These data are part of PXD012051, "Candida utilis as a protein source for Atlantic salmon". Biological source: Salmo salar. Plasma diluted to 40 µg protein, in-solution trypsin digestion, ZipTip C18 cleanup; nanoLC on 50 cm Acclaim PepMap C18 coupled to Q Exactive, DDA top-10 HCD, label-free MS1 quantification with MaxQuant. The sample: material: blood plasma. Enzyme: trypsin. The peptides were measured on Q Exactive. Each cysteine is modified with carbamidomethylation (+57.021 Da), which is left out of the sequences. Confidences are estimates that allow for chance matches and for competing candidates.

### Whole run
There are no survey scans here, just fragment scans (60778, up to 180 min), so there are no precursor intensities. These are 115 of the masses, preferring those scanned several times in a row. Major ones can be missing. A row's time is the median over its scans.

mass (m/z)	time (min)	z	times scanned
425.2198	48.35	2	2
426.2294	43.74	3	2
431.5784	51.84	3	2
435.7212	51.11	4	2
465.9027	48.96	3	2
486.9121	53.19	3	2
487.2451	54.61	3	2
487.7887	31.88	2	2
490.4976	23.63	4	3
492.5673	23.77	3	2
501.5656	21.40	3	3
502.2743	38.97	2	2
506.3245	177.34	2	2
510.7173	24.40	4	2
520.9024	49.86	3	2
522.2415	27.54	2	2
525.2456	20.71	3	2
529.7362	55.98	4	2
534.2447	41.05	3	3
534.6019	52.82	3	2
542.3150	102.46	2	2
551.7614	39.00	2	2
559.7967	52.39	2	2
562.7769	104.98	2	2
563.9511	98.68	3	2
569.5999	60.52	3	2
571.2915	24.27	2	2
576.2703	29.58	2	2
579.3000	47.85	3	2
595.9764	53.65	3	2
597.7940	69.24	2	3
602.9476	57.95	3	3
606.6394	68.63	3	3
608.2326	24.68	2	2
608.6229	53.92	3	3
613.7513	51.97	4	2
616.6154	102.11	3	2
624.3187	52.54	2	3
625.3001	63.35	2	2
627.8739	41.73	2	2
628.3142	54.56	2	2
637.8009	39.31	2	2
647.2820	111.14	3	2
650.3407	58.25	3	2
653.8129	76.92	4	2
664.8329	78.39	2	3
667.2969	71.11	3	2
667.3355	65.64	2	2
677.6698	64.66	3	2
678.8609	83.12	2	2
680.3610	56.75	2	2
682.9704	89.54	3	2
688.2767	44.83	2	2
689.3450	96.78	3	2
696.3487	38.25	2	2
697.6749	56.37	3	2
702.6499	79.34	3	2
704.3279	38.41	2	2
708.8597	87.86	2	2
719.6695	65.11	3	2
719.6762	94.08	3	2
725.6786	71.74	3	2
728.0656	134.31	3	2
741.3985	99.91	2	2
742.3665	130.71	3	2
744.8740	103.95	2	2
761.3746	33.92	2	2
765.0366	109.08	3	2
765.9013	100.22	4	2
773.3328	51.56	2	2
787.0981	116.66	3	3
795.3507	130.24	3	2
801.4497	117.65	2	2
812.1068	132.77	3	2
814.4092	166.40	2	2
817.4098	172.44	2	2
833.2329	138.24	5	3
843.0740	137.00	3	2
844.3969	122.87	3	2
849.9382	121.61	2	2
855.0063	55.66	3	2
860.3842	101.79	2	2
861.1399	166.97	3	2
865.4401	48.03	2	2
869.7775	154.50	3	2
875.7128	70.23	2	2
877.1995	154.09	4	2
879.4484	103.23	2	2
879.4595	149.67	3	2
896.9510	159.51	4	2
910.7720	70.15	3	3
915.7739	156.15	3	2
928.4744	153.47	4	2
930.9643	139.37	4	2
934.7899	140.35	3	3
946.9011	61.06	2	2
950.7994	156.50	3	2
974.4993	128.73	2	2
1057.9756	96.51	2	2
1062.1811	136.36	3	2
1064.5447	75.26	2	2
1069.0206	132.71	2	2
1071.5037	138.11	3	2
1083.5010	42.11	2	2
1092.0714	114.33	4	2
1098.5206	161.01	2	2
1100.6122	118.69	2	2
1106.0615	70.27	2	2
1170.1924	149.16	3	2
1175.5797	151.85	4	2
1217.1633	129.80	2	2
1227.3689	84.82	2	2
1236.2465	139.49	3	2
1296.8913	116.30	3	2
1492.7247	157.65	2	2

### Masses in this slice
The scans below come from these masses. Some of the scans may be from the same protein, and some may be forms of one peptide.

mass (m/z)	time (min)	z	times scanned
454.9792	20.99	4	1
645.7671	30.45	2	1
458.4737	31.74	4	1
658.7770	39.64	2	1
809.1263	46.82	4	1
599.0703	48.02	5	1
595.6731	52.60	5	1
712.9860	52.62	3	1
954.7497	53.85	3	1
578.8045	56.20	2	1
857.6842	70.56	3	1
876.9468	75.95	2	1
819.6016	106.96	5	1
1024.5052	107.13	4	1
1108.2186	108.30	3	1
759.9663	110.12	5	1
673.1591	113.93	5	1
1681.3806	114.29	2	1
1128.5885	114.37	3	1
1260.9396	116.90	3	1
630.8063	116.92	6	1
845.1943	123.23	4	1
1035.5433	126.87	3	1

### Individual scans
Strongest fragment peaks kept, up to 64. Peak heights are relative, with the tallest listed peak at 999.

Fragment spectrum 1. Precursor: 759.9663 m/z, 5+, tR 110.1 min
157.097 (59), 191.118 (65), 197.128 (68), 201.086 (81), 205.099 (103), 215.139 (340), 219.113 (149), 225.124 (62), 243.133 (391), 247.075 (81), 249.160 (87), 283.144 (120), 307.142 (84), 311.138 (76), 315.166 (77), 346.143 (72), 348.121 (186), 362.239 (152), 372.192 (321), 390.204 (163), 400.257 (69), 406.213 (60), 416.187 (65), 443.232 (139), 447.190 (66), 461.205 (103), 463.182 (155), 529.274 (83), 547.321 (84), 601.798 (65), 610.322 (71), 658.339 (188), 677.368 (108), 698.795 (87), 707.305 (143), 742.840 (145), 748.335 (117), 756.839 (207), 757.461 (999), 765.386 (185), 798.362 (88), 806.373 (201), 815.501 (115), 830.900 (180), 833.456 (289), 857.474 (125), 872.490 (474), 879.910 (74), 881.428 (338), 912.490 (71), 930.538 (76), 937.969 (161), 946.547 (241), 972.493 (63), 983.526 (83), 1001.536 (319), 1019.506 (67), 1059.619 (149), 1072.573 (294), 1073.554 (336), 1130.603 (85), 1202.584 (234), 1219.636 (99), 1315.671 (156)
Top hit: LSNVNQM[+15.9949]EHGETGVVFYLTMDVLETDCHVVSKK [90%]
Source protein: Fetuin B (fetub, A0A1S3KK24)
Fragment annotation: 315.166 b3 | 346.143 internal MDV | 348.121 internal TMD | 362.239 y3 | 447.190 internal TMDV | 461.205 internal LTMD | 601.798 y10++ | 658.339 y11++ | 698.795 b13-NH3++ | 707.305 b13++ | 748.335 b14-NH3++ | 756.839 b14++ | 765.386 y13++ | 806.373 b15++ | 830.900 y14++ | 857.474 y7 | 879.910 b16++ | 881.428 y15++ | 937.969 y16++ | 972.493 y8 | 1019.506 y17++ | 1073.554 y9 | 1202.584 y10 | 1315.671 y11
Likely co-fragmented peptide: FGANAILGVSLAVCK (2+), giving 205.099 b2 | 307.142 y2 | 406.213 y3 | 677.368 y6 | 833.456 y8 | 1059.619 y10

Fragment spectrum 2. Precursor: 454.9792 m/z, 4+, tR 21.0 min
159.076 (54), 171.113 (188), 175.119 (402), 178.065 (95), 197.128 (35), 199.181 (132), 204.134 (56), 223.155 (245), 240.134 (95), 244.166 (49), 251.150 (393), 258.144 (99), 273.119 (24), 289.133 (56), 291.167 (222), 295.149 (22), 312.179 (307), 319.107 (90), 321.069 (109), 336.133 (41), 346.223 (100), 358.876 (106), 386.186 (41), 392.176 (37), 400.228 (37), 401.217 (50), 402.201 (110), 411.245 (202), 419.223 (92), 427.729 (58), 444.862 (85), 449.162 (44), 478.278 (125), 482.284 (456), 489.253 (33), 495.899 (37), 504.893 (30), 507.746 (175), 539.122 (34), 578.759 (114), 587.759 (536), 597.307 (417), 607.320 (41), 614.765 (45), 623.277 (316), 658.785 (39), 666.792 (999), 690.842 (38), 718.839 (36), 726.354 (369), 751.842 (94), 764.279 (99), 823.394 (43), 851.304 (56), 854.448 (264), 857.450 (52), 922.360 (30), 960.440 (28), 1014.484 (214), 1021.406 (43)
Top hit: HLLGGETDHSHTLQSGK [99%]
Source protein: Fetuin B (fetub, A0A1S3KK24)
Fragment annotation: 204.134 y2 | 223.155 a2 | 251.150 b2 | 258.144 y5-NH3++ | 273.119 internal QSG | 291.167 y3 | 346.223 b3-H2O | 401.217 y4-H2O | 402.201 y4-NH3 | 419.223 y4 | 478.278 b5 | 607.320 b6 | 690.842 b13-H2O++ | 823.394 b8 | 857.450 y8

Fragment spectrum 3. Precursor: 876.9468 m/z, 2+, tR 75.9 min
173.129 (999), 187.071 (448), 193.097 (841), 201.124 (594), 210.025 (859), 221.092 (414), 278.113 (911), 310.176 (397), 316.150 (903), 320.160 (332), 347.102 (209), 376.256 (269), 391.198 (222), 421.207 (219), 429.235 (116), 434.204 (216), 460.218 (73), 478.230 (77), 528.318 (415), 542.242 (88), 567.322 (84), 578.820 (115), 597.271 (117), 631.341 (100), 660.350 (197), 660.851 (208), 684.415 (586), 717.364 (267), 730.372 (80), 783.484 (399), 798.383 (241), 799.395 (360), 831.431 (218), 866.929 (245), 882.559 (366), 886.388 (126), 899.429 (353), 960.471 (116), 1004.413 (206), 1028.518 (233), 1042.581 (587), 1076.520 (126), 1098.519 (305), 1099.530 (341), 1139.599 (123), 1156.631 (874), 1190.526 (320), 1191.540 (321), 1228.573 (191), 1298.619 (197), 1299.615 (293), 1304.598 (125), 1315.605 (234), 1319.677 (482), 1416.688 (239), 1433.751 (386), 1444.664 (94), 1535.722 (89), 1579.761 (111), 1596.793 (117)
Top hit: [+43.0058]-LYNYNCVVRPAAAAK [85%]
Source protein: Fetuin B (fetub, A0A1S3KK24)
Fragment annotation: 201.124 y2-NH3 | 320.160 b2 | 434.204 b3 | 528.318 y6 | 578.820 y11++ | 597.271 b4 | 660.350 y12++ | 660.851 y12++ isotope | 684.415 y7 | 717.364 y13++ | 783.484 y8 | 882.559 y9 | 1042.581 y10 | 1139.599 y11-NH3 | 1156.631 y11 | 1304.598 b10-H2O | 1319.677 y12 | 1416.688 y13-NH3 | 1433.751 y13 | 1535.722 b13 | 1579.761 y14-NH3 | 1596.793 y14

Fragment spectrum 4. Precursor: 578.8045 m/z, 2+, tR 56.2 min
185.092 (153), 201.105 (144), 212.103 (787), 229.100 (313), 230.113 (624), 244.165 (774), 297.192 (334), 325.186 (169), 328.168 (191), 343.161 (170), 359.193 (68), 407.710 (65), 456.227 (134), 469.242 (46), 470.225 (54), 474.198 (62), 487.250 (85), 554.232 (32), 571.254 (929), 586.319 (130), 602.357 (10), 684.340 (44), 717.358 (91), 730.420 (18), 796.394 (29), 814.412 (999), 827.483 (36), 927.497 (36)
Top hit: GATLPMVQDPK [99%]
Source protein: Fetuin B (fetub, A0A1S3KK24)
Fragment annotation: 201.105 internal PM-CO | 212.103 b3-H2O | 229.100 internal PM | 230.113 b3 | 244.165 y2 | 325.186 b4-H2O | 328.168 internal PMV | 343.161 internal VQD | 359.193 y3 | 407.710 y7++ | 456.227 internal PMVQ | 469.242 y4-H2O | 470.225 y4-NH3 | 474.198 internal MVQD | 487.250 y4 | 571.254 internal PMVQD | 586.319 y5 | 717.358 y6 | 796.394 y7-H2O | 814.412 y7 | 927.497 y8

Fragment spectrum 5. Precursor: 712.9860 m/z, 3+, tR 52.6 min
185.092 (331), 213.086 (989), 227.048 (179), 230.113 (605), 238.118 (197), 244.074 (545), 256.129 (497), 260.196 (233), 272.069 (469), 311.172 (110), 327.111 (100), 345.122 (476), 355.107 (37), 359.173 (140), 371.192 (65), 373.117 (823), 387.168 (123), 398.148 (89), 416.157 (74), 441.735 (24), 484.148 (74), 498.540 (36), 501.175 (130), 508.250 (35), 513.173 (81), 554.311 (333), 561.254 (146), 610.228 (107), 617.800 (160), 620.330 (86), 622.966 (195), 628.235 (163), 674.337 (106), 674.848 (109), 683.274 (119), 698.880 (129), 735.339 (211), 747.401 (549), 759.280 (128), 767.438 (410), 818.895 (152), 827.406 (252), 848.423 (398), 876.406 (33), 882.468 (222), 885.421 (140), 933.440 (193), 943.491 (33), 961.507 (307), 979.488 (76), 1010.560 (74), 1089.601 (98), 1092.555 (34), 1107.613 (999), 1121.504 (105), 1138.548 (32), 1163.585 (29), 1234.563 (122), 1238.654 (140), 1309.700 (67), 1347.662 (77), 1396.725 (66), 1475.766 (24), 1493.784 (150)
Top hit: [-17.0265]-QCPDCPSAMPKDHQEILK [99%]
Source protein: Fetuin B (fetub, A0A1S3KK24)
Fragment annotation: 238.118 internal PSA-H2O | 244.074 a2 | 256.129 internal PSA | 260.196 y2 | 272.069 b2 | 327.111 internal CPS-H2O | 345.122 internal CPS | 371.192 internal QEI | 373.117 internal CPD | 387.168 internal PSAM | 416.157 internal CPSA | 441.735 y7++ | 484.148 b4 | 508.250 internal HQEI | 554.311 y9++ | 628.235 internal PDCPSA | 735.339 internal PKDHQE | 767.438 y6 | 818.895 y14-NH3++ | 827.406 y14++ | 876.406 y15-NH3++ | 882.468 y7 | 933.440 y16++ | 1010.560 y8 | 1089.601 y9-H2O | 1107.613 y9 | 1238.654 y10 | 1309.700 y11 | 1396.725 y12 | 1475.766 y13-H2O | 1493.784 y13

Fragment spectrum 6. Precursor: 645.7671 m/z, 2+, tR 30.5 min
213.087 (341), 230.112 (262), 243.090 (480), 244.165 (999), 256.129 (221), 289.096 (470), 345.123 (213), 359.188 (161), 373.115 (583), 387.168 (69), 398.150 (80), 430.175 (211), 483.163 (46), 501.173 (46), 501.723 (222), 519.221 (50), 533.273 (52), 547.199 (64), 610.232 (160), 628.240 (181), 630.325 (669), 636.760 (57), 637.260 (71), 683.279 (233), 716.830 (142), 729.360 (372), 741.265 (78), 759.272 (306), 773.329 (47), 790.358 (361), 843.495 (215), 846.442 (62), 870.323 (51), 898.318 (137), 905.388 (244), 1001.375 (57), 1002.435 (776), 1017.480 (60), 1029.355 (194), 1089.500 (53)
Top hit: QCPDCPSAMPK [99%]
Source protein: Fetuin B (fetub, A0A1S3KK24)
Fragment annotation: 213.087 internal PD | 244.165 y2 | 256.129 internal PSA | 289.096 b2 | 345.123 internal CPS | 373.115 internal CPD | 387.168 y7-NH3++ | 483.163 b4-H2O | 501.173 b4 | 501.723 y9++ | 533.273 y5 | 628.240 internal PDCPSA | 630.325 y6 | 636.760 precursor-H2O++ | 637.260 precursor-H2O++ isotope | 773.329 y7-NH3 | 790.358 y7 | 898.318 b8-H2O | 905.388 y8 | 1002.435 y9 | 1029.355 b9-H2O

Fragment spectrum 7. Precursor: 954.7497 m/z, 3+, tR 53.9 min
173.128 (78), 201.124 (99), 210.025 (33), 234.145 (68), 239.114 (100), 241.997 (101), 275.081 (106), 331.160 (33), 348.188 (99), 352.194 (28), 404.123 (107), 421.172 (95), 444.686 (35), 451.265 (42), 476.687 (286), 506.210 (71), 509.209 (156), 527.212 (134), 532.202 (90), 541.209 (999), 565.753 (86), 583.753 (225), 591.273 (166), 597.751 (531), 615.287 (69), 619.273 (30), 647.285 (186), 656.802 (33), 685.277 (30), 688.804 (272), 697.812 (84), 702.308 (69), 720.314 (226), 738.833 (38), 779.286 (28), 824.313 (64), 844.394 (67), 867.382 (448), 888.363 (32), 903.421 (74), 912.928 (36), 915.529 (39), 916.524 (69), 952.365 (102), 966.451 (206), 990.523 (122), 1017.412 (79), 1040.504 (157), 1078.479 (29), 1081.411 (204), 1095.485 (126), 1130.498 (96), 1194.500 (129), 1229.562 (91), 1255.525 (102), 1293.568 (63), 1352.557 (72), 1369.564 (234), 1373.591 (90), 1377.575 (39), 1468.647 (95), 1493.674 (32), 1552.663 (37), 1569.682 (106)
Top hit: GSHSHGM[+15.9949]GGQEIVTVNCEVFENENSK [99%]
Source protein: Fetuin B (fetub, A0A1S3KK24)
Fragment annotation: 173.128 internal VT-CO | 201.124 internal VT | 234.145 y2 | 275.081 internal NC | 331.160 y3-NH3 | 348.188 y3 | 404.123 internal NCE | 476.687 b10++ | 506.210 b5 | 532.202 b11-H2O++ | 541.209 b11++ | 591.273 y5 | 597.751 b12++ | 647.285 b13++ | 688.804 b14-H2O++ | 697.812 b14++ | 702.308 y6-H2O | 720.314 y6 | 738.833 b15-NH3++ | 824.313 b9 | 867.382 y7 | 952.365 b10 | 966.451 y8 | 1017.412 b11-CH4SO | 1078.479 y9-NH3 | 1081.411 b11 | 1095.485 y9 | 1130.498 b12-CH4SO | 1194.500 b12 | 1229.562 b13-CH4SO | 1255.525 y10 | 1293.568 b13 | 1369.564 y11 | 1377.575 b14-NH3 | 1468.647 y12 | 1493.674 b15 | 1552.663 y13-NH3 | 1569.682 y13

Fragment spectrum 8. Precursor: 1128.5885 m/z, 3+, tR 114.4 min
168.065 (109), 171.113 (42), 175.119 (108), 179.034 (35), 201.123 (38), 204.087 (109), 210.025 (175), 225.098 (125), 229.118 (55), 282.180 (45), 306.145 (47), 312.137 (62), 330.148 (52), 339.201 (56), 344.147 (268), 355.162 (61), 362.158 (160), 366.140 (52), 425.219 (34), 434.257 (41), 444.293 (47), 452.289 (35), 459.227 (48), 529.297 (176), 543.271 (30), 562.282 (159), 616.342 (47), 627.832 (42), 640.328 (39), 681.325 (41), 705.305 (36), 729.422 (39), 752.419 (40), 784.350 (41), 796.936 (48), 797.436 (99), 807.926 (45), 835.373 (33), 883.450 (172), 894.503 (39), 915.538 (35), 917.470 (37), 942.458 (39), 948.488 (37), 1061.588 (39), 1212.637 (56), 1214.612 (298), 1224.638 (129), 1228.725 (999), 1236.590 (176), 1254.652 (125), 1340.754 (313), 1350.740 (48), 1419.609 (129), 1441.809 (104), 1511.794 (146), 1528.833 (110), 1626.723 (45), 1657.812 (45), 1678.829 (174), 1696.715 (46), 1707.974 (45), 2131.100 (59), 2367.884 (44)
Top hit: SHHPPQGTVTVLPALGLPMTLPSFPEQPVGEK with a sodium ion in place of a proton (+21.982 Da); the site is not settled [40%]
Source protein: Fetuin B (fetub, A0A1S3KK24), if the peptide is right
Fragment annotation: 225.098 b2 | 282.180 internal LPA | 312.137 internal PMT-H2O | 330.148 internal PMT | 339.201 internal PALG | 344.147 b3-H2O | 362.158 b3 | 452.289 internal PALGL | 529.297 y5 | 562.282 b11-H2O++ | 627.832 b12++ | 640.328 y6-NH3 | 796.936 b16++ | 1236.590 y11 | 1254.652 b12 | 1350.740 y26++ | 1511.794 y29++ | 1678.829 y15 | 2131.100 b21-NH3

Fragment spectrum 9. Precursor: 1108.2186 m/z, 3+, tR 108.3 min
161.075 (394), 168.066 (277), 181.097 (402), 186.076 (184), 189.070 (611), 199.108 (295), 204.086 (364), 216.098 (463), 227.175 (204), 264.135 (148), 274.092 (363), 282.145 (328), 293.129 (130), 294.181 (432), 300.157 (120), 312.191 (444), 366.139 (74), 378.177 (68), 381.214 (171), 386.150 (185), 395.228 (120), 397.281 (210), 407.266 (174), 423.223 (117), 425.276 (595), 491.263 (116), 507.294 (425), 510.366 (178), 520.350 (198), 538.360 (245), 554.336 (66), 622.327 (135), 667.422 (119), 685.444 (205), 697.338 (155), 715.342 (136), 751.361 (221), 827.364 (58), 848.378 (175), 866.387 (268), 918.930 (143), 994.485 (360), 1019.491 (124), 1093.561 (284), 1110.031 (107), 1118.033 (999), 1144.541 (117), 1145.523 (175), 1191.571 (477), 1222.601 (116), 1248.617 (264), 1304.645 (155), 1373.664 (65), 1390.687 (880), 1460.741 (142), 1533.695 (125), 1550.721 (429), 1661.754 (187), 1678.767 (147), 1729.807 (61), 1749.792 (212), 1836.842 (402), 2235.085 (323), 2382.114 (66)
Top hit: GMSQPTILLFPTTVSAQCPAEVKDEDNFVK [98%]
Source protein: Fetuin B (fetub, A0A1S3KK24)
Fragment annotation: 161.075 a2 | 181.097 internal PT-H2O | 189.070 b2 | 199.108 internal PT | 216.098 internal SQ | 227.175 internal IL | 282.145 internal PTT-H2O | 294.181 internal PTI-H2O | 300.157 internal PTT | 312.191 internal PTI | 386.150 b4-H2O | 425.276 internal PTIL | 507.294 y4 | 538.360 internal PTILL | 622.327 y5 | 697.338 b7-H2O | 715.342 b7 | 751.361 y6 | 848.378 y7-H2O | 866.387 y7 | 918.930 y16++ | 994.485 y8 | 1093.561 y9 | 1118.033 y20++ | 1191.571 y21++ | 1222.601 y10 | 1304.645 y23++ | 1373.664 y12-NH3 | 1390.687 y12 | 1533.695 y13-NH3 | 1550.721 y13 | 1661.754 y14-NH3 | 1678.767 y14 | 1749.792 y15 | 1836.842 y16 | 2235.085 y20 | 2382.114 y21

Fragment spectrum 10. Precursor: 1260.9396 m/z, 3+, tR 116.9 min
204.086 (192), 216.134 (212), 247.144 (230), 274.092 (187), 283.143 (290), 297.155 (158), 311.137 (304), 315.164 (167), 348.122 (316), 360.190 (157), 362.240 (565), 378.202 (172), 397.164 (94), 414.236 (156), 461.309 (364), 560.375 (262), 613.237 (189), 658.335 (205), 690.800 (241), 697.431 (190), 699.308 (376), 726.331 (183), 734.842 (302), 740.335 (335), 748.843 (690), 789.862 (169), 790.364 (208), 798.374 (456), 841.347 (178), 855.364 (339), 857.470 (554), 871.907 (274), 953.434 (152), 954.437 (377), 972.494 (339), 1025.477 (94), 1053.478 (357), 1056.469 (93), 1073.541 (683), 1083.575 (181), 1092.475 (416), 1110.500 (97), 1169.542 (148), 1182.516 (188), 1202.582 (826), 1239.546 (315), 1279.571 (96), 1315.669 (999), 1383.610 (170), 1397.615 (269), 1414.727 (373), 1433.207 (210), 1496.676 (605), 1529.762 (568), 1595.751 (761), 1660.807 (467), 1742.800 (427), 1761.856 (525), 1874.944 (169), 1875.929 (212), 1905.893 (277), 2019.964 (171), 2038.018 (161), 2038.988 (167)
Top hit: LSNVNQMEHGETGVVFYLTMDVLETDCHVVSKK via the M+1 peak [99%]
Source protein: Fetuin B (fetub, A0A1S3KK24)
Fragment annotation: 216.134 internal SK | 247.144 internal VF | 283.143 internal FY-CO | 297.155 b3-H2O | 311.137 internal FY | 315.164 b3 | 348.122 internal TMD | 360.190 internal YLT-H2O | 362.240 y3 | 378.202 internal YLT | 397.164 internal CHV | 414.236 b4 | 461.309 y4 | 560.375 y5 | 658.335 y11++ | 690.800 b13-NH3++ | 697.431 y6 | 699.308 b13++ | 740.335 b14-NH3++ | 748.843 b14++ | 789.862 b15-NH3++ | 790.364 b15-NH3++ isotope | 798.374 b15++ | 857.470 y7 | 871.907 b16++ | 953.434 b17++ | 972.494 y8 | 1025.477 a9 | 1053.478 b9 | 1073.541 y9 | 1092.475 b10-H2O | 1110.500 b10 | 1202.582 y10 | 1239.546 b11 | 1315.669 y11 | 1397.615 b13 | 1414.727 y12 | 1496.676 b14 | 1529.762 y13 | 1595.751 b15 | 1660.807 y14 | 1742.800 b16 | 1761.856 y15 | 1874.944 y16 | 1905.893 b17 | 2019.964 y17-H2O | 2038.018 y17

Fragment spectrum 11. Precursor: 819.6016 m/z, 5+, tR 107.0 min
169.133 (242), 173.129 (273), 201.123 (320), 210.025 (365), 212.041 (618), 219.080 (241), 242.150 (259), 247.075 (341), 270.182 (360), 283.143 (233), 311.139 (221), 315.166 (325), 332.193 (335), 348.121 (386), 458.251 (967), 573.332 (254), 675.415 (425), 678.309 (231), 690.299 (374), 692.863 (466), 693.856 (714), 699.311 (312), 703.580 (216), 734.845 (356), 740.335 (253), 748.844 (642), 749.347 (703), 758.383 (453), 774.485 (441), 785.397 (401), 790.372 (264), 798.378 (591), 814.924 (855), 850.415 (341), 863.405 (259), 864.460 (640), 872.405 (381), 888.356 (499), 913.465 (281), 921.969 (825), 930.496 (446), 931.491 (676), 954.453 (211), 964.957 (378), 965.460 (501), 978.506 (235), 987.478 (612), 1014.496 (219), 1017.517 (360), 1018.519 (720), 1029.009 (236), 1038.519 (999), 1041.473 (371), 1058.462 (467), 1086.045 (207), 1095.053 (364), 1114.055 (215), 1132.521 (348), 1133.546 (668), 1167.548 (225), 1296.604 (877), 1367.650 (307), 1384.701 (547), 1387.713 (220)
Top hit: LSNVNQMEHGETGVVFYLTMDVLETDCHVVSKKNAK via the M+1 peak [90%]
Source protein: Fetuin B (fetub, A0A1S3KK24)
Fragment annotation: 173.129 a2 | 201.123 b2 | 315.166 b3 | 332.193 y3 | 348.121 internal TMD | 675.415 y6 | 690.299 b13-H2O++ | 693.856 y12++ | 699.311 b13++ | 740.335 b14-NH3++ | 748.844 b14++ | 749.347 b14++ isotope | 758.383 y13++ | 774.485 y7 | 798.378 b15++ | 814.924 y14++ | 863.405 b16-NH3++ | 864.460 y15++ | 913.465 y16-NH3++ | 921.969 y16++ | 1029.009 y18-H2O++ | 1086.045 y19-NH3++

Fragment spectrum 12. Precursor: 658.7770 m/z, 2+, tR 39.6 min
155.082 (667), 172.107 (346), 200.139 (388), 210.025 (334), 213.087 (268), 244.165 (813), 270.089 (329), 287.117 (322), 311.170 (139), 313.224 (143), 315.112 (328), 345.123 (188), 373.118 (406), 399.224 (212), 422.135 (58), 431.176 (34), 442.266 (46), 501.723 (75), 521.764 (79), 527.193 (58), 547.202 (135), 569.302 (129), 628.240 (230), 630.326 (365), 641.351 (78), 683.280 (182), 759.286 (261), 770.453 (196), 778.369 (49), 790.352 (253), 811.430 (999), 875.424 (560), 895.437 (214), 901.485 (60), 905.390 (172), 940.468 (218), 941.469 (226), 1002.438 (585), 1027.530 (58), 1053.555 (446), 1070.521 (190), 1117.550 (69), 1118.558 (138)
Against scan 6, this peptide measures about 26.02 Da heavier. The peaks in common include scan 6's y2, y6, y7, y8, y9 and y9++. Moved by the same mass: scan 6's b2 to 315.112, b4 to 527.193.
Top hit: [+26.0157]-QCPDCPSAMPK [90%]
Source protein: Fetuin B (fetub, A0A1S3KK24)
Fragment annotation: 155.082 b1 | 244.165 y2 | 287.117 a2 | 315.112 b2 | 345.123 internal CPS | 373.118 internal CPD | 501.723 y9++ | 527.193 b4 | 628.240 internal PDCPSA | 630.326 y6 | 790.352 y7 | 905.390 y8 | 1002.438 y9

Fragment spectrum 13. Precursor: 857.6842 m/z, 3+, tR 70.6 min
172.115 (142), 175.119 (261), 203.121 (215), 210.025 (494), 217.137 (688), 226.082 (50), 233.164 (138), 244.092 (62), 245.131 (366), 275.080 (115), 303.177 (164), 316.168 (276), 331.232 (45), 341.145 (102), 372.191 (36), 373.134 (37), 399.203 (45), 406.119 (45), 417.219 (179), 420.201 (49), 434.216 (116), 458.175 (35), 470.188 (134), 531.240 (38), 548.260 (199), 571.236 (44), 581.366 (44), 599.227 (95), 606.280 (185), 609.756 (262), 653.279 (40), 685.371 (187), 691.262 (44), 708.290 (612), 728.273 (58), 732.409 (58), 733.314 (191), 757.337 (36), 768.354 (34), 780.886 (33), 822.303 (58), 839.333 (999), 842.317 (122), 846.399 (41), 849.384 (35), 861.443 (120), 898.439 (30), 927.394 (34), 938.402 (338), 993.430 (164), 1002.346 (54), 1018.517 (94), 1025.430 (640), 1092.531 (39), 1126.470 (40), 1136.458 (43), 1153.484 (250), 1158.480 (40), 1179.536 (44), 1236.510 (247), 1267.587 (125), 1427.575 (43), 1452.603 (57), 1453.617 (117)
Top hit: MIATPENEEENCQSVMCNMQR [99%]
Source protein: Complement C1q-like protein 2 (LOC106566219, A0A1S3LFG7)
Fragment annotation: 175.119 y1 | 217.137 a2 | 226.082 internal EN-H2O | 244.092 internal EN | 245.131 b2 | 275.080 internal NC | 303.177 y2 | 316.168 b3 | 341.145 internal PEN | 373.134 internal ENE | 399.203 b4-H2O | 406.119 internal MCN | 417.219 b4 | 434.216 y3 | 470.188 internal PENE | 531.240 y4-NH3 | 548.260 y4 | 599.227 internal PENEE | 691.262 y5-NH3 | 708.290 y5 | 728.273 internal PENEEE | 822.303 y6-NH3 | 839.333 y6 | 938.402 y7 | 1025.430 y8 | 1126.470 b10-H2O | 1136.458 y9-NH3 | 1153.484 y9 | 1427.575 y11

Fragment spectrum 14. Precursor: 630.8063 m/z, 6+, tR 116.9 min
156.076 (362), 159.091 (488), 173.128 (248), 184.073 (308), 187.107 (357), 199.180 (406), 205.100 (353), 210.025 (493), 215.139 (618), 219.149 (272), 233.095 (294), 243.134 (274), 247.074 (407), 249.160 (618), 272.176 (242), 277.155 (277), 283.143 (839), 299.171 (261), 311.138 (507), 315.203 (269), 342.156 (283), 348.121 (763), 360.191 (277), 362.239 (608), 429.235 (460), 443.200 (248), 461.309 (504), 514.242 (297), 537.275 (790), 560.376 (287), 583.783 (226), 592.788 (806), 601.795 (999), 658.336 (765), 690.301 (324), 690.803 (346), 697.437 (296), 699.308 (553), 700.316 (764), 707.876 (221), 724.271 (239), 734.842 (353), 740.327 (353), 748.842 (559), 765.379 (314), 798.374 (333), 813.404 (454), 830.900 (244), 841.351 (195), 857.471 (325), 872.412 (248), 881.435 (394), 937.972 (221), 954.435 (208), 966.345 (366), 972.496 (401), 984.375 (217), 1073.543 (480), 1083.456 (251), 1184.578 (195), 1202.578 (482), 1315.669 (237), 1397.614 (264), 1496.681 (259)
Against scan 1, the neutral mass is about 16.00 Da lighter. Recurring here: scan 1's y10, y10++, y11, y11++, y13++, y14++, y15++ and y16++. Shifted by that mass, divided by the ion's charge: that scan's b13++ to 699.308, b14++ to 748.842, b15++ to 798.374.
Top hit: LSNVNQMEHGETGVVFYLTMDVLETDCHVVSKK [99%]
Source protein: Fetuin B (fetub, A0A1S3KK24)
Fragment annotation: 173.128 a2 | 187.107 internal VS | 205.100 internal TM-CO | 215.139 internal LT | 233.095 internal TM | 243.134 internal LE | 247.074 internal MD | 249.160 internal YL-CO | 272.176 y5-NH3++ | 277.155 internal YL | 283.143 internal FY-CO | 311.138 internal FY | 315.203 internal VSK | 348.121 internal TMD | 362.239 y3 | 429.235 y7++ | 461.309 y4 | 537.275 y9++ | 560.376 y5 | 592.788 y10-H2O++ | 601.795 y10++ | 658.336 y11++ | 690.301 b13-H2O++ | 690.803 b13-NH3++ | 697.437 y6 | 699.308 b13++ | 707.876 y12++ | 740.327 b14-NH3++ | 748.842 b14++ | 765.379 y13++ | 798.374 b15++ | 830.900 y14++ | 857.471 y7 | 872.412 y15-H2O++ | 881.435 y15++ | 937.972 y16++ | 972.496 y8 | 1073.543 y9 | 1184.578 y10-H2O | 1202.578 y10 | 1315.669 y11 | 1397.614 b13 | 1496.681 b14

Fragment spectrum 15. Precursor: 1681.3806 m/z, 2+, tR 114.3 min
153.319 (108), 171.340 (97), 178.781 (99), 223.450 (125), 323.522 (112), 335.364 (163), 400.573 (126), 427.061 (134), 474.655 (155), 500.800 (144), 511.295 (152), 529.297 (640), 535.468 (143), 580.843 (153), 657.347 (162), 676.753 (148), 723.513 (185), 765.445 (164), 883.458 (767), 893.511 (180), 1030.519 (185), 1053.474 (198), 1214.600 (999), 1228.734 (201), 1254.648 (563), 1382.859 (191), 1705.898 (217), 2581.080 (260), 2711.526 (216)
Top hit: SHHPPQGTVTVLPALGLPMTLPSFPEQPVGEK [60%]
Source protein: Fetuin B (fetub, A0A1S3KK24), if the peptide is right
Fragment annotation: 511.295 y5-H2O | 529.297 y5 | 657.347 y6 | 883.458 y8 | 1030.519 y9 | 1214.600 y11 | 1254.648 b12

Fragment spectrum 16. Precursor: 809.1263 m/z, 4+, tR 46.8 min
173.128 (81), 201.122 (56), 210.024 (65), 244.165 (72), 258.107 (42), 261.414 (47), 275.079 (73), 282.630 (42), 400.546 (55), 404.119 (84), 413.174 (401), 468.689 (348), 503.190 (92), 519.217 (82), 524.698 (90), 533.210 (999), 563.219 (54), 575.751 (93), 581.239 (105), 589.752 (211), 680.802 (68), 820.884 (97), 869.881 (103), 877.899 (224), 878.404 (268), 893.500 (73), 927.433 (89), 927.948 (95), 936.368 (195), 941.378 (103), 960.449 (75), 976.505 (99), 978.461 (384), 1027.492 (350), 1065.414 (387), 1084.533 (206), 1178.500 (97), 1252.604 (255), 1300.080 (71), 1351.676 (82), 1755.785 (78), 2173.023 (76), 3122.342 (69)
Top hit: GSHSHGMGGQEIVTVNCEVFENENSKKEK via the M+2 peak [75%]; GSHSHGMGGQEIVTVN[+0.9840]CEVFENENSKKEK via the M+1 peak [10%]
Either deamidation, or the instrument picked a heavier isotope.
Source protein: Fetuin B (fetub, A0A1S3KK24)
Fragment annotation (best match): 173.128 internal VT-CO | 201.122 internal VT | 258.107 internal QE | 275.079 internal NC | 404.119 internal NCE | 468.689 b10++ | 503.190 internal VNCE | 524.698 b11-NH3++ | 533.210 b11++ | 581.239 b12-NH3++ | 589.752 b12++ | 680.802 b14-H2O++ | 820.884 y13++ | 877.899 y14++ | 878.404 y14++ isotope | 927.433 y15++ | 936.368 b10 | 976.505 y8 | 1027.492 y17++ | 1065.414 b11 | 1178.500 b12 | 1252.604 y10 | 1351.676 y11

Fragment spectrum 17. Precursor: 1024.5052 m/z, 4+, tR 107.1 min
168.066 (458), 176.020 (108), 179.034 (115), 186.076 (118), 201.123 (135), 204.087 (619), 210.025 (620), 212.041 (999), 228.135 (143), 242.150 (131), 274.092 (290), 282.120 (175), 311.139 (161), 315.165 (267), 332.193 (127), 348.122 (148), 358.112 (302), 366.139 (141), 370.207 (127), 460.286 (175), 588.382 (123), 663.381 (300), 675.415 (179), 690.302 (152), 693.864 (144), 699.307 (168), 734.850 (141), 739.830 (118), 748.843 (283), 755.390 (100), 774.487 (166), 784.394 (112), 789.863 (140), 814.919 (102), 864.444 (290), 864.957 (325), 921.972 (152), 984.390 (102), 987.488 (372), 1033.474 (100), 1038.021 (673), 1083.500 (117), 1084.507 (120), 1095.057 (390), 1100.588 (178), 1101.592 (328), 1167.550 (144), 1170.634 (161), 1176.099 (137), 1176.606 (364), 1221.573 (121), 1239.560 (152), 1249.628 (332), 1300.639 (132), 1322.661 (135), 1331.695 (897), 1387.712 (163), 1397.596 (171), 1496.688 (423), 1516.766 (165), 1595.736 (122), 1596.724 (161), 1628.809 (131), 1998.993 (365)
Top hit: LSNVNQMEHGETGVVFYLTMDVLETDCHVVSKKNAK via the M+2 peak [99%]
Source protein: Fetuin B (fetub, A0A1S3KK24)
Fragment annotation: 201.123 b2 | 315.165 b3 | 332.193 y3 | 348.122 internal TMD | 460.286 y4 | 588.382 y5 | 675.415 y6 | 690.302 b13-H2O++ | 693.864 y12++ | 699.307 b13++ | 739.830 b14-H2O++ | 748.843 b14++ | 774.487 y7 | 784.394 y20+++ | 789.863 b15-NH3++ | 814.919 y14++ | 864.444 y15++ | 921.972 y16++ | 987.488 y17++ | 1038.021 y18++ | 1170.634 y10 | 1176.099 y20++ | 1176.606 y20++ isotope | 1239.560 b11 | 1249.628 y21++ | 1397.596 b13 | 1496.688 b14 | 1595.736 b15

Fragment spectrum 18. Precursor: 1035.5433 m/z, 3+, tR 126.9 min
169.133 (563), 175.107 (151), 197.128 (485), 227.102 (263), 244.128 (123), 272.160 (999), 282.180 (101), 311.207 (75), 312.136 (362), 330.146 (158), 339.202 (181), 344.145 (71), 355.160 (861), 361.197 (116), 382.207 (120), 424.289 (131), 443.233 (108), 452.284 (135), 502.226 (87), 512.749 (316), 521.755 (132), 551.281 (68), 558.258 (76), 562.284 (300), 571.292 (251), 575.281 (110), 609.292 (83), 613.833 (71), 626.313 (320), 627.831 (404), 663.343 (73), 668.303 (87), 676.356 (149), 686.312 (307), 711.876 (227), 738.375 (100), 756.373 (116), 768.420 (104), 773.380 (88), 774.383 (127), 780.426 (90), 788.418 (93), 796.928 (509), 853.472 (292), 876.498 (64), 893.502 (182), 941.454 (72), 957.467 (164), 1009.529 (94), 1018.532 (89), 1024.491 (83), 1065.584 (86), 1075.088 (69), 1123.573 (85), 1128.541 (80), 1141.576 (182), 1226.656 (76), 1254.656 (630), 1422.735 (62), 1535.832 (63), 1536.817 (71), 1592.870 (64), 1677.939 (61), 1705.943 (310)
Top hit: SHHPPQGTVTVLPALGLPMTLPSFPEQPVG [90%]
Source protein: Fetuin B (fetub, A0A1S3KK24)
Fragment annotation: 169.133 internal PV-CO | 175.107 y2 | 197.128 internal PV | 227.102 internal PE | 272.160 y3 | 282.180 internal LPA | 312.136 internal PMT-H2O | 330.146 internal PMT | 339.202 internal PALG | 344.145 b3-H2O | 355.160 internal PEQ | 382.207 y4-H2O | 443.233 internal LPMT | 452.284 internal PALGL | 502.226 internal FPEQ | 512.749 b10-H2O++ | 521.755 b10++ | 551.281 internal PEQPV | 558.258 internal PSFPE | 562.284 b11-H2O++ | 571.292 b11++ | 609.292 y6-NH3 | 626.313 y6 | 627.831 b12++ | 676.356 b13++ | 686.312 internal PSFPEQ | 711.876 b14++ | 768.420 b15++ | 773.380 y7 | 788.418 b16-NH3++ | 796.928 b16++ | 853.472 b17++ | 941.454 b9 | 957.467 y9 | 1009.529 b20-NH3++ | 1024.491 b10-H2O | 1065.584 b21-H2O++ | 1123.573 b11-H2O | 1141.576 b11 | 1226.656 a12 | 1254.656 b12 | 1422.735 b14 | 1535.832 b15 | 1677.939 a17 | 1705.943 b17

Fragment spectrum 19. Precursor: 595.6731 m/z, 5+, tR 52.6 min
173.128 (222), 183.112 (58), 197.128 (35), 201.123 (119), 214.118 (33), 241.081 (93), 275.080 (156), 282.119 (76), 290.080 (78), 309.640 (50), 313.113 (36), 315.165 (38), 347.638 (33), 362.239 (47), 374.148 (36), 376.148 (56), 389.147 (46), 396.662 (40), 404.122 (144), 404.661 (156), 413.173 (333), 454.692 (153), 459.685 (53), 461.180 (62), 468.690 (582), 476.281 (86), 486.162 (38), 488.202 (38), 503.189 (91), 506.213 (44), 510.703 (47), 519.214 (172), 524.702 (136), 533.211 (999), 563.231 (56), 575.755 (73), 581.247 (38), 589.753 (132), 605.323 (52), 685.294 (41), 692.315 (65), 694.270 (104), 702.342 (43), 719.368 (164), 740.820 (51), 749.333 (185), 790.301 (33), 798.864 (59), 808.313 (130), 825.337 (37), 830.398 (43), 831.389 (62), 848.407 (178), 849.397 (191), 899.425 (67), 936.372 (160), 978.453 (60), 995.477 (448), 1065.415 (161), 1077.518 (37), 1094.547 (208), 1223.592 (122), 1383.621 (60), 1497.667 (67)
Top hit: GSHSHGMGGQEIVTVNCEVFENENSKK [99%]
Source protein: Fetuin B (fetub, A0A1S3KK24)
Fragment annotation: 173.128 internal VT-CO | 183.112 internal VT-H2O | 201.123 internal VT | 214.118 internal VN | 275.080 internal NC | 282.119 b3 | 290.080 internal CE | 315.165 internal TVN | 347.638 b7++ | 362.239 y3 | 374.148 internal VNC | 376.148 b8++ | 389.147 internal CEV | 404.122 internal NCE | 404.661 b9++ | 459.685 b10-H2O++ | 468.690 b10++ | 476.281 y4 | 488.202 b5-H2O | 503.189 internal VNCE | 506.213 b5 | 524.702 b11-NH3++ | 533.211 b11++ | 563.231 b6 | 589.753 b12++ | 605.323 y5 | 692.315 y11++ | 694.270 b7 | 702.342 y6-NH3 | 719.368 y6 | 740.820 y12-NH3++ | 749.333 y12++ | 790.301 b9-H2O | 798.864 y13++ | 808.313 b9 | 830.398 y7-H2O | 831.389 y7-NH3 | 848.407 y7 | 849.397 y14++ | 936.372 b10 | 978.453 y8-NH3 | 995.477 y8 | 1065.415 b11 | 1077.518 y9-NH3 | 1094.547 y9 | 1223.592 y10 | 1383.621 y11 | 1497.667 y12

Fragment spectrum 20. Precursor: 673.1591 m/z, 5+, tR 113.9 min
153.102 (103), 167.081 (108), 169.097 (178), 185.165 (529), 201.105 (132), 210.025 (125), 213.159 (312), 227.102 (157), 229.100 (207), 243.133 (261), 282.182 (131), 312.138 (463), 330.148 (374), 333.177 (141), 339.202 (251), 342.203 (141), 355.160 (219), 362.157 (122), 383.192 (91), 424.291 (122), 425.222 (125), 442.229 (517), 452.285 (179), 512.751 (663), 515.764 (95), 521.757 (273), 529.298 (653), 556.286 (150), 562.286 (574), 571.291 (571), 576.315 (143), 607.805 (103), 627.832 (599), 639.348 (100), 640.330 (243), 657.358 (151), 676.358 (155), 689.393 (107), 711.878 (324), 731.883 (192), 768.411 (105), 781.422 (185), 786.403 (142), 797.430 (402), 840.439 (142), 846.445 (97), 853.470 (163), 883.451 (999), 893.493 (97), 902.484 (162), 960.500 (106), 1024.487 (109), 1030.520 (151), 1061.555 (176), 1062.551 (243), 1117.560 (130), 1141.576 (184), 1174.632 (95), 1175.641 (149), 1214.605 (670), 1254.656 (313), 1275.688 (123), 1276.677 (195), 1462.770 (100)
Against scan 18, the neutral mass is about 257.15 Da heavier. The peaks in common include scan 18's b10++, b11, b11++, b12, b12++, b13++, b14++ and b17++. Moved by the same mass: that scan's y3 to 529.298 (y5 here), y6 to 883.451 (y8 here), y7 to 1030.520 (y9 here), y9 to 1214.605 (y11 here).
Top hit: SHHPPQGTVTVLPALGLPMTLPSFPEQPVGEK [99%]
Source protein: Fetuin B (fetub, A0A1S3KK24)
Fragment annotation: 169.097 internal PA | 185.165 internal VL-CO | 201.105 internal PM-CO | 213.159 internal VL | 227.102 internal PE | 229.100 internal PM | 282.182 internal LPA | 312.138 internal PMT-H2O | 330.148 internal PMT | 333.177 y3 | 339.202 internal PALG | 355.160 internal PEQ | 362.157 b3 | 383.192 internal PVGE | 442.229 y8++ | 452.285 internal PALGL | 512.751 b10-H2O++ | 515.764 y9++ | 521.757 b10++ | 529.298 y5 | 562.286 b11-H2O++ | 571.291 b11++ | 607.805 y11++ | 627.832 b12++ | 639.348 y6-H2O | 640.330 y6-NH3 | 657.358 y6 | 676.358 b13++ | 711.878 b14++ | 786.403 y7 | 853.470 b17++ | 883.451 y8 | 893.493 b18-NH3++ | 902.484 b26+++ | 1024.487 b10-H2O | 1030.520 y9 | 1117.560 y10 | 1141.576 b11 | 1214.605 y11 | 1254.656 b12

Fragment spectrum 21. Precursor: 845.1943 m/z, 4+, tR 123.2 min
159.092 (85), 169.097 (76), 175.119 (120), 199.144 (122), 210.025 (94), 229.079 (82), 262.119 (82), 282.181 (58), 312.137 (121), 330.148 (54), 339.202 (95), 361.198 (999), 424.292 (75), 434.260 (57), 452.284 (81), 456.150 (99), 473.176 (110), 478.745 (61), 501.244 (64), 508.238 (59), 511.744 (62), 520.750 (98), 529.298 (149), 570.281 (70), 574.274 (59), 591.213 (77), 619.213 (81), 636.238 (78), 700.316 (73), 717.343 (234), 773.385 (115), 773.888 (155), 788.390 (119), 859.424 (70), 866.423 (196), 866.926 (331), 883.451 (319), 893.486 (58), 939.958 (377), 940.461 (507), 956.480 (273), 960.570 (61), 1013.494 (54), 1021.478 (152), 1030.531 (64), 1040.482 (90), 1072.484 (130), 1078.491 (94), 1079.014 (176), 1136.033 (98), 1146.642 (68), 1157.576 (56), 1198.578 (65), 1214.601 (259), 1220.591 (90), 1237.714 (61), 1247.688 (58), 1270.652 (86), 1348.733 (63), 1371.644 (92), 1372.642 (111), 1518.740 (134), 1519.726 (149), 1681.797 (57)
Top hit: SH[+15.9949]HPPQGTVTVLPALGLPMTLPSFPEQPVGEK [10%]; SHH[+15.9949]PPQGTVTVLPALGLPMTLPSFPEQPVGEK [10%]; SHHP[+15.9949]PQGTVTVLPALGLPMTLPSFPEQPVGEK [5%]; SHHPP[+15.9949]QGTVTVLPALGLPMTLPSFPEQPVGEK [5%]
The doubt is over which residue is modified.
Source protein: Fetuin B (fetub, A0A1S3KK24), if the peptide is right
Fragment annotation (best match): 520.750 b10-H2O++ | 529.298 y5 | 570.281 b11-H2O++ | 700.316 b6 | 866.423 y8-NH3 | 883.451 y8 | 1013.494 y9-NH3 | 1040.482 b10-H2O | 1157.576 b11 | 1214.601 y11 | 1270.652 b12

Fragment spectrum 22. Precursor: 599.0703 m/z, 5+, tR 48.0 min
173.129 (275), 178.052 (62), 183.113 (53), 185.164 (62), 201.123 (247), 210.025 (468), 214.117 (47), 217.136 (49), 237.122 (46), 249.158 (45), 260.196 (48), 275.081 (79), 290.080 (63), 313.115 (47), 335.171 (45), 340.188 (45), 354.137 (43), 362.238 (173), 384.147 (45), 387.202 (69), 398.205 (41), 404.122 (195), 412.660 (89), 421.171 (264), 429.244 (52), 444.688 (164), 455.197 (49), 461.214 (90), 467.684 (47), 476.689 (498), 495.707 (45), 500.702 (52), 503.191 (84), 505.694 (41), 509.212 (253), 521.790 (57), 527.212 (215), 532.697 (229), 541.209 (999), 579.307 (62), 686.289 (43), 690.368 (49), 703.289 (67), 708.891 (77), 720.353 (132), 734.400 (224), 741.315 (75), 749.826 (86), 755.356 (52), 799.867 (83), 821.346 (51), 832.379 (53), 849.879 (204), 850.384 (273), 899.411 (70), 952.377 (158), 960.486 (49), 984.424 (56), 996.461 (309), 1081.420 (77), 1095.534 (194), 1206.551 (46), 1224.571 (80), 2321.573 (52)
Relative to scan 7, the neutral mass is about 129.09 Da heavier. The peaks in common include that scan's b10, b10++, b11 and b11++. Shifted by that mass: scan 7's y5 to 720.353 (y6 here), y7 to 996.461 (y8 here), y8 to 1095.534 (y9 here), y9 to 1224.571 (y10 here).
Top hit: GSHSHGM[+15.9949]GGQEIVTVNCEVFENEN[+0.9840]SKK [70%]; GSHSHGM[+15.9949]GGQEIVTVNCEVFEN[+0.9840]ENSKK [15%]
The doubt is over which residue is modified.
Source protein: Fetuin B (fetub, A0A1S3KK24)
Fragment annotation (best match): 173.129 internal VT-CO | 183.113 internal VT-H2O | 201.123 internal VT | 214.117 internal VN | 275.081 internal NC | 290.080 internal CE | 362.238 y3 | 384.147 b8++ | 404.122 internal NCE | 412.660 b9++ | 467.684 b10-H2O++ | 476.689 b10++ | 503.191 internal VNCE | 532.697 b11-NH3++ | 541.209 b11++ | 703.289 b8-CH4SO | 720.353 y6 | 741.315 y12-NH3++ | 749.826 y12++ | 832.379 y7-NH3 | 849.879 y14++ | 850.384 y14++ isotope | 899.411 y15++ | 952.377 b10 | 996.461 y8 | 1081.420 b11 | 1095.534 y9 | 1206.551 y10-H2O | 1224.571 y10

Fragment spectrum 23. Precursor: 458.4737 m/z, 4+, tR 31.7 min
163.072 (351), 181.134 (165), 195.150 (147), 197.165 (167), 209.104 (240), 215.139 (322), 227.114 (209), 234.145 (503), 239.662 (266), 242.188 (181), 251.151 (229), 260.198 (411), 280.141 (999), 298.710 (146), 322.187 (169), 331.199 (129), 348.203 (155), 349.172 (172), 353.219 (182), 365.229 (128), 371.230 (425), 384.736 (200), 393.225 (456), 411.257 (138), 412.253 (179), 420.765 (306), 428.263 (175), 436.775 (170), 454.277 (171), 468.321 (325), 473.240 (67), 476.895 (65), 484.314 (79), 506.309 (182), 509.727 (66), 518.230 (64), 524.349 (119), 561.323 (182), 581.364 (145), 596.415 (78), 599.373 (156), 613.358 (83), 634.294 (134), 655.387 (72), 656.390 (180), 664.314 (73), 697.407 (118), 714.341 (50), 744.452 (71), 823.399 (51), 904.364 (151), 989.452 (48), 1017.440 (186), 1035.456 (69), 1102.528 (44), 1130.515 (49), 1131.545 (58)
Top hit: AAHLLGGETDHSHTLQSG [90%]
Source protein: Fetuin B (fetub, A0A1S3KK24)
Fragment annotation: 163.072 y2 | 280.141 b3 | 365.229 a4 | 393.225 b4 | 506.309 b5 | 714.341 b14++ | 1102.528 b11

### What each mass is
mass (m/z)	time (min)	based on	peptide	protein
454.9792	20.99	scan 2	HLLGGETDHSHTLQSGK	fetub
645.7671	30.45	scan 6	QCPDCPSAMPK	fetub
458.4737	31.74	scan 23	AAHLLGGETDHSHTLQSG	fetub
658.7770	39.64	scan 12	[+26.0157]-QCPDCPSAMPK	fetub
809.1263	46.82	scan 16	GSHSHGMGGQEIVTVNCEVFENENSKKEK via the M+2 peak (uncertain)	fetub
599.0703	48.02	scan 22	GSHSHGM[+15.9949]GGQEIVTVNCEVFENEN[+0.9840]SKK (site uncertain)	fetub
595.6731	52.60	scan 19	GSHSHGMGGQEIVTVNCEVFENENSKK	fetub
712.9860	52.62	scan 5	[-17.0265]-QCPDCPSAMPKDHQEILK	fetub
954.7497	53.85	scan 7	GSHSHGM[+15.9949]GGQEIVTVNCEVFENENSK	fetub
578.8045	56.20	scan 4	GATLPMVQDPK	fetub
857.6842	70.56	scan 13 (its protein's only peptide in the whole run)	MIATPENEEENCQSVMCNMQR	Complement C1q-like protein 2 (A0A1S3LFG7) (rests on one peptide)
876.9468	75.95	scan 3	[+43.0058]-LYNYNCVVRPAAAAK	fetub
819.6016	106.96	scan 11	LSNVNQMEHGETGVVFYLTMDVLETDCHVVSKKNAK via the M+1 peak	fetub
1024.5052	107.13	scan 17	LSNVNQMEHGETGVVFYLTMDVLETDCHVVSKKNAK via the M+2 peak	fetub
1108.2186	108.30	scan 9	GMSQPTILLFPTTVSAQCPAEVKDEDNFVK	fetub
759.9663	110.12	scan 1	LSNVNQM[+15.9949]EHGETGVVFYLTMDVLETDCHVVSKK	fetub
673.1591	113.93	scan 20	SHHPPQGTVTVLPALGLPMTLPSFPEQPVGEK	fetub
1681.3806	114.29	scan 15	SHHPPQGTVTVLPALGLPMTLPSFPEQPVGEK (uncertain)	fetub, if the peptide is right
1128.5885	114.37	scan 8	SHHPPQGTVTVLPALGLPMTLPSFPEQPVGEK plus a sodium ion in place of a proton (+21.982 Da), site not determined (only a guess)	fetub, if the peptide is right
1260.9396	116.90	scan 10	LSNVNQMEHGETGVVFYLTMDVLETDCHVVSKK via the M+1 peak	fetub
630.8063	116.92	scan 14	LSNVNQMEHGETGVVFYLTMDVLETDCHVVSKK	fetub
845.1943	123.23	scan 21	SH[+15.9949]HPPQGTVTVLPALGLPMTLPSFPEQPVGEK (only a guess)	fetub, if the peptide is right
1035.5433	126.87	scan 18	SHHPPQGTVTVLPALGLPMTLPSFPEQPVG	fetub

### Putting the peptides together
- Scans 1, 2, 3, 4, 5, 6, 7, 9, 10, 11, 12, 14, 16, 17, 18, 19, 20, 22 and 23: 14 peptides of Fetuin B (fetub, A0A1S3KK24). These scans cover residues 60-95, 126-140, 144-161, 236-283, 428-470 and 473-502 of its 515 residues. Scans 8, 15 and 21 may belong here too.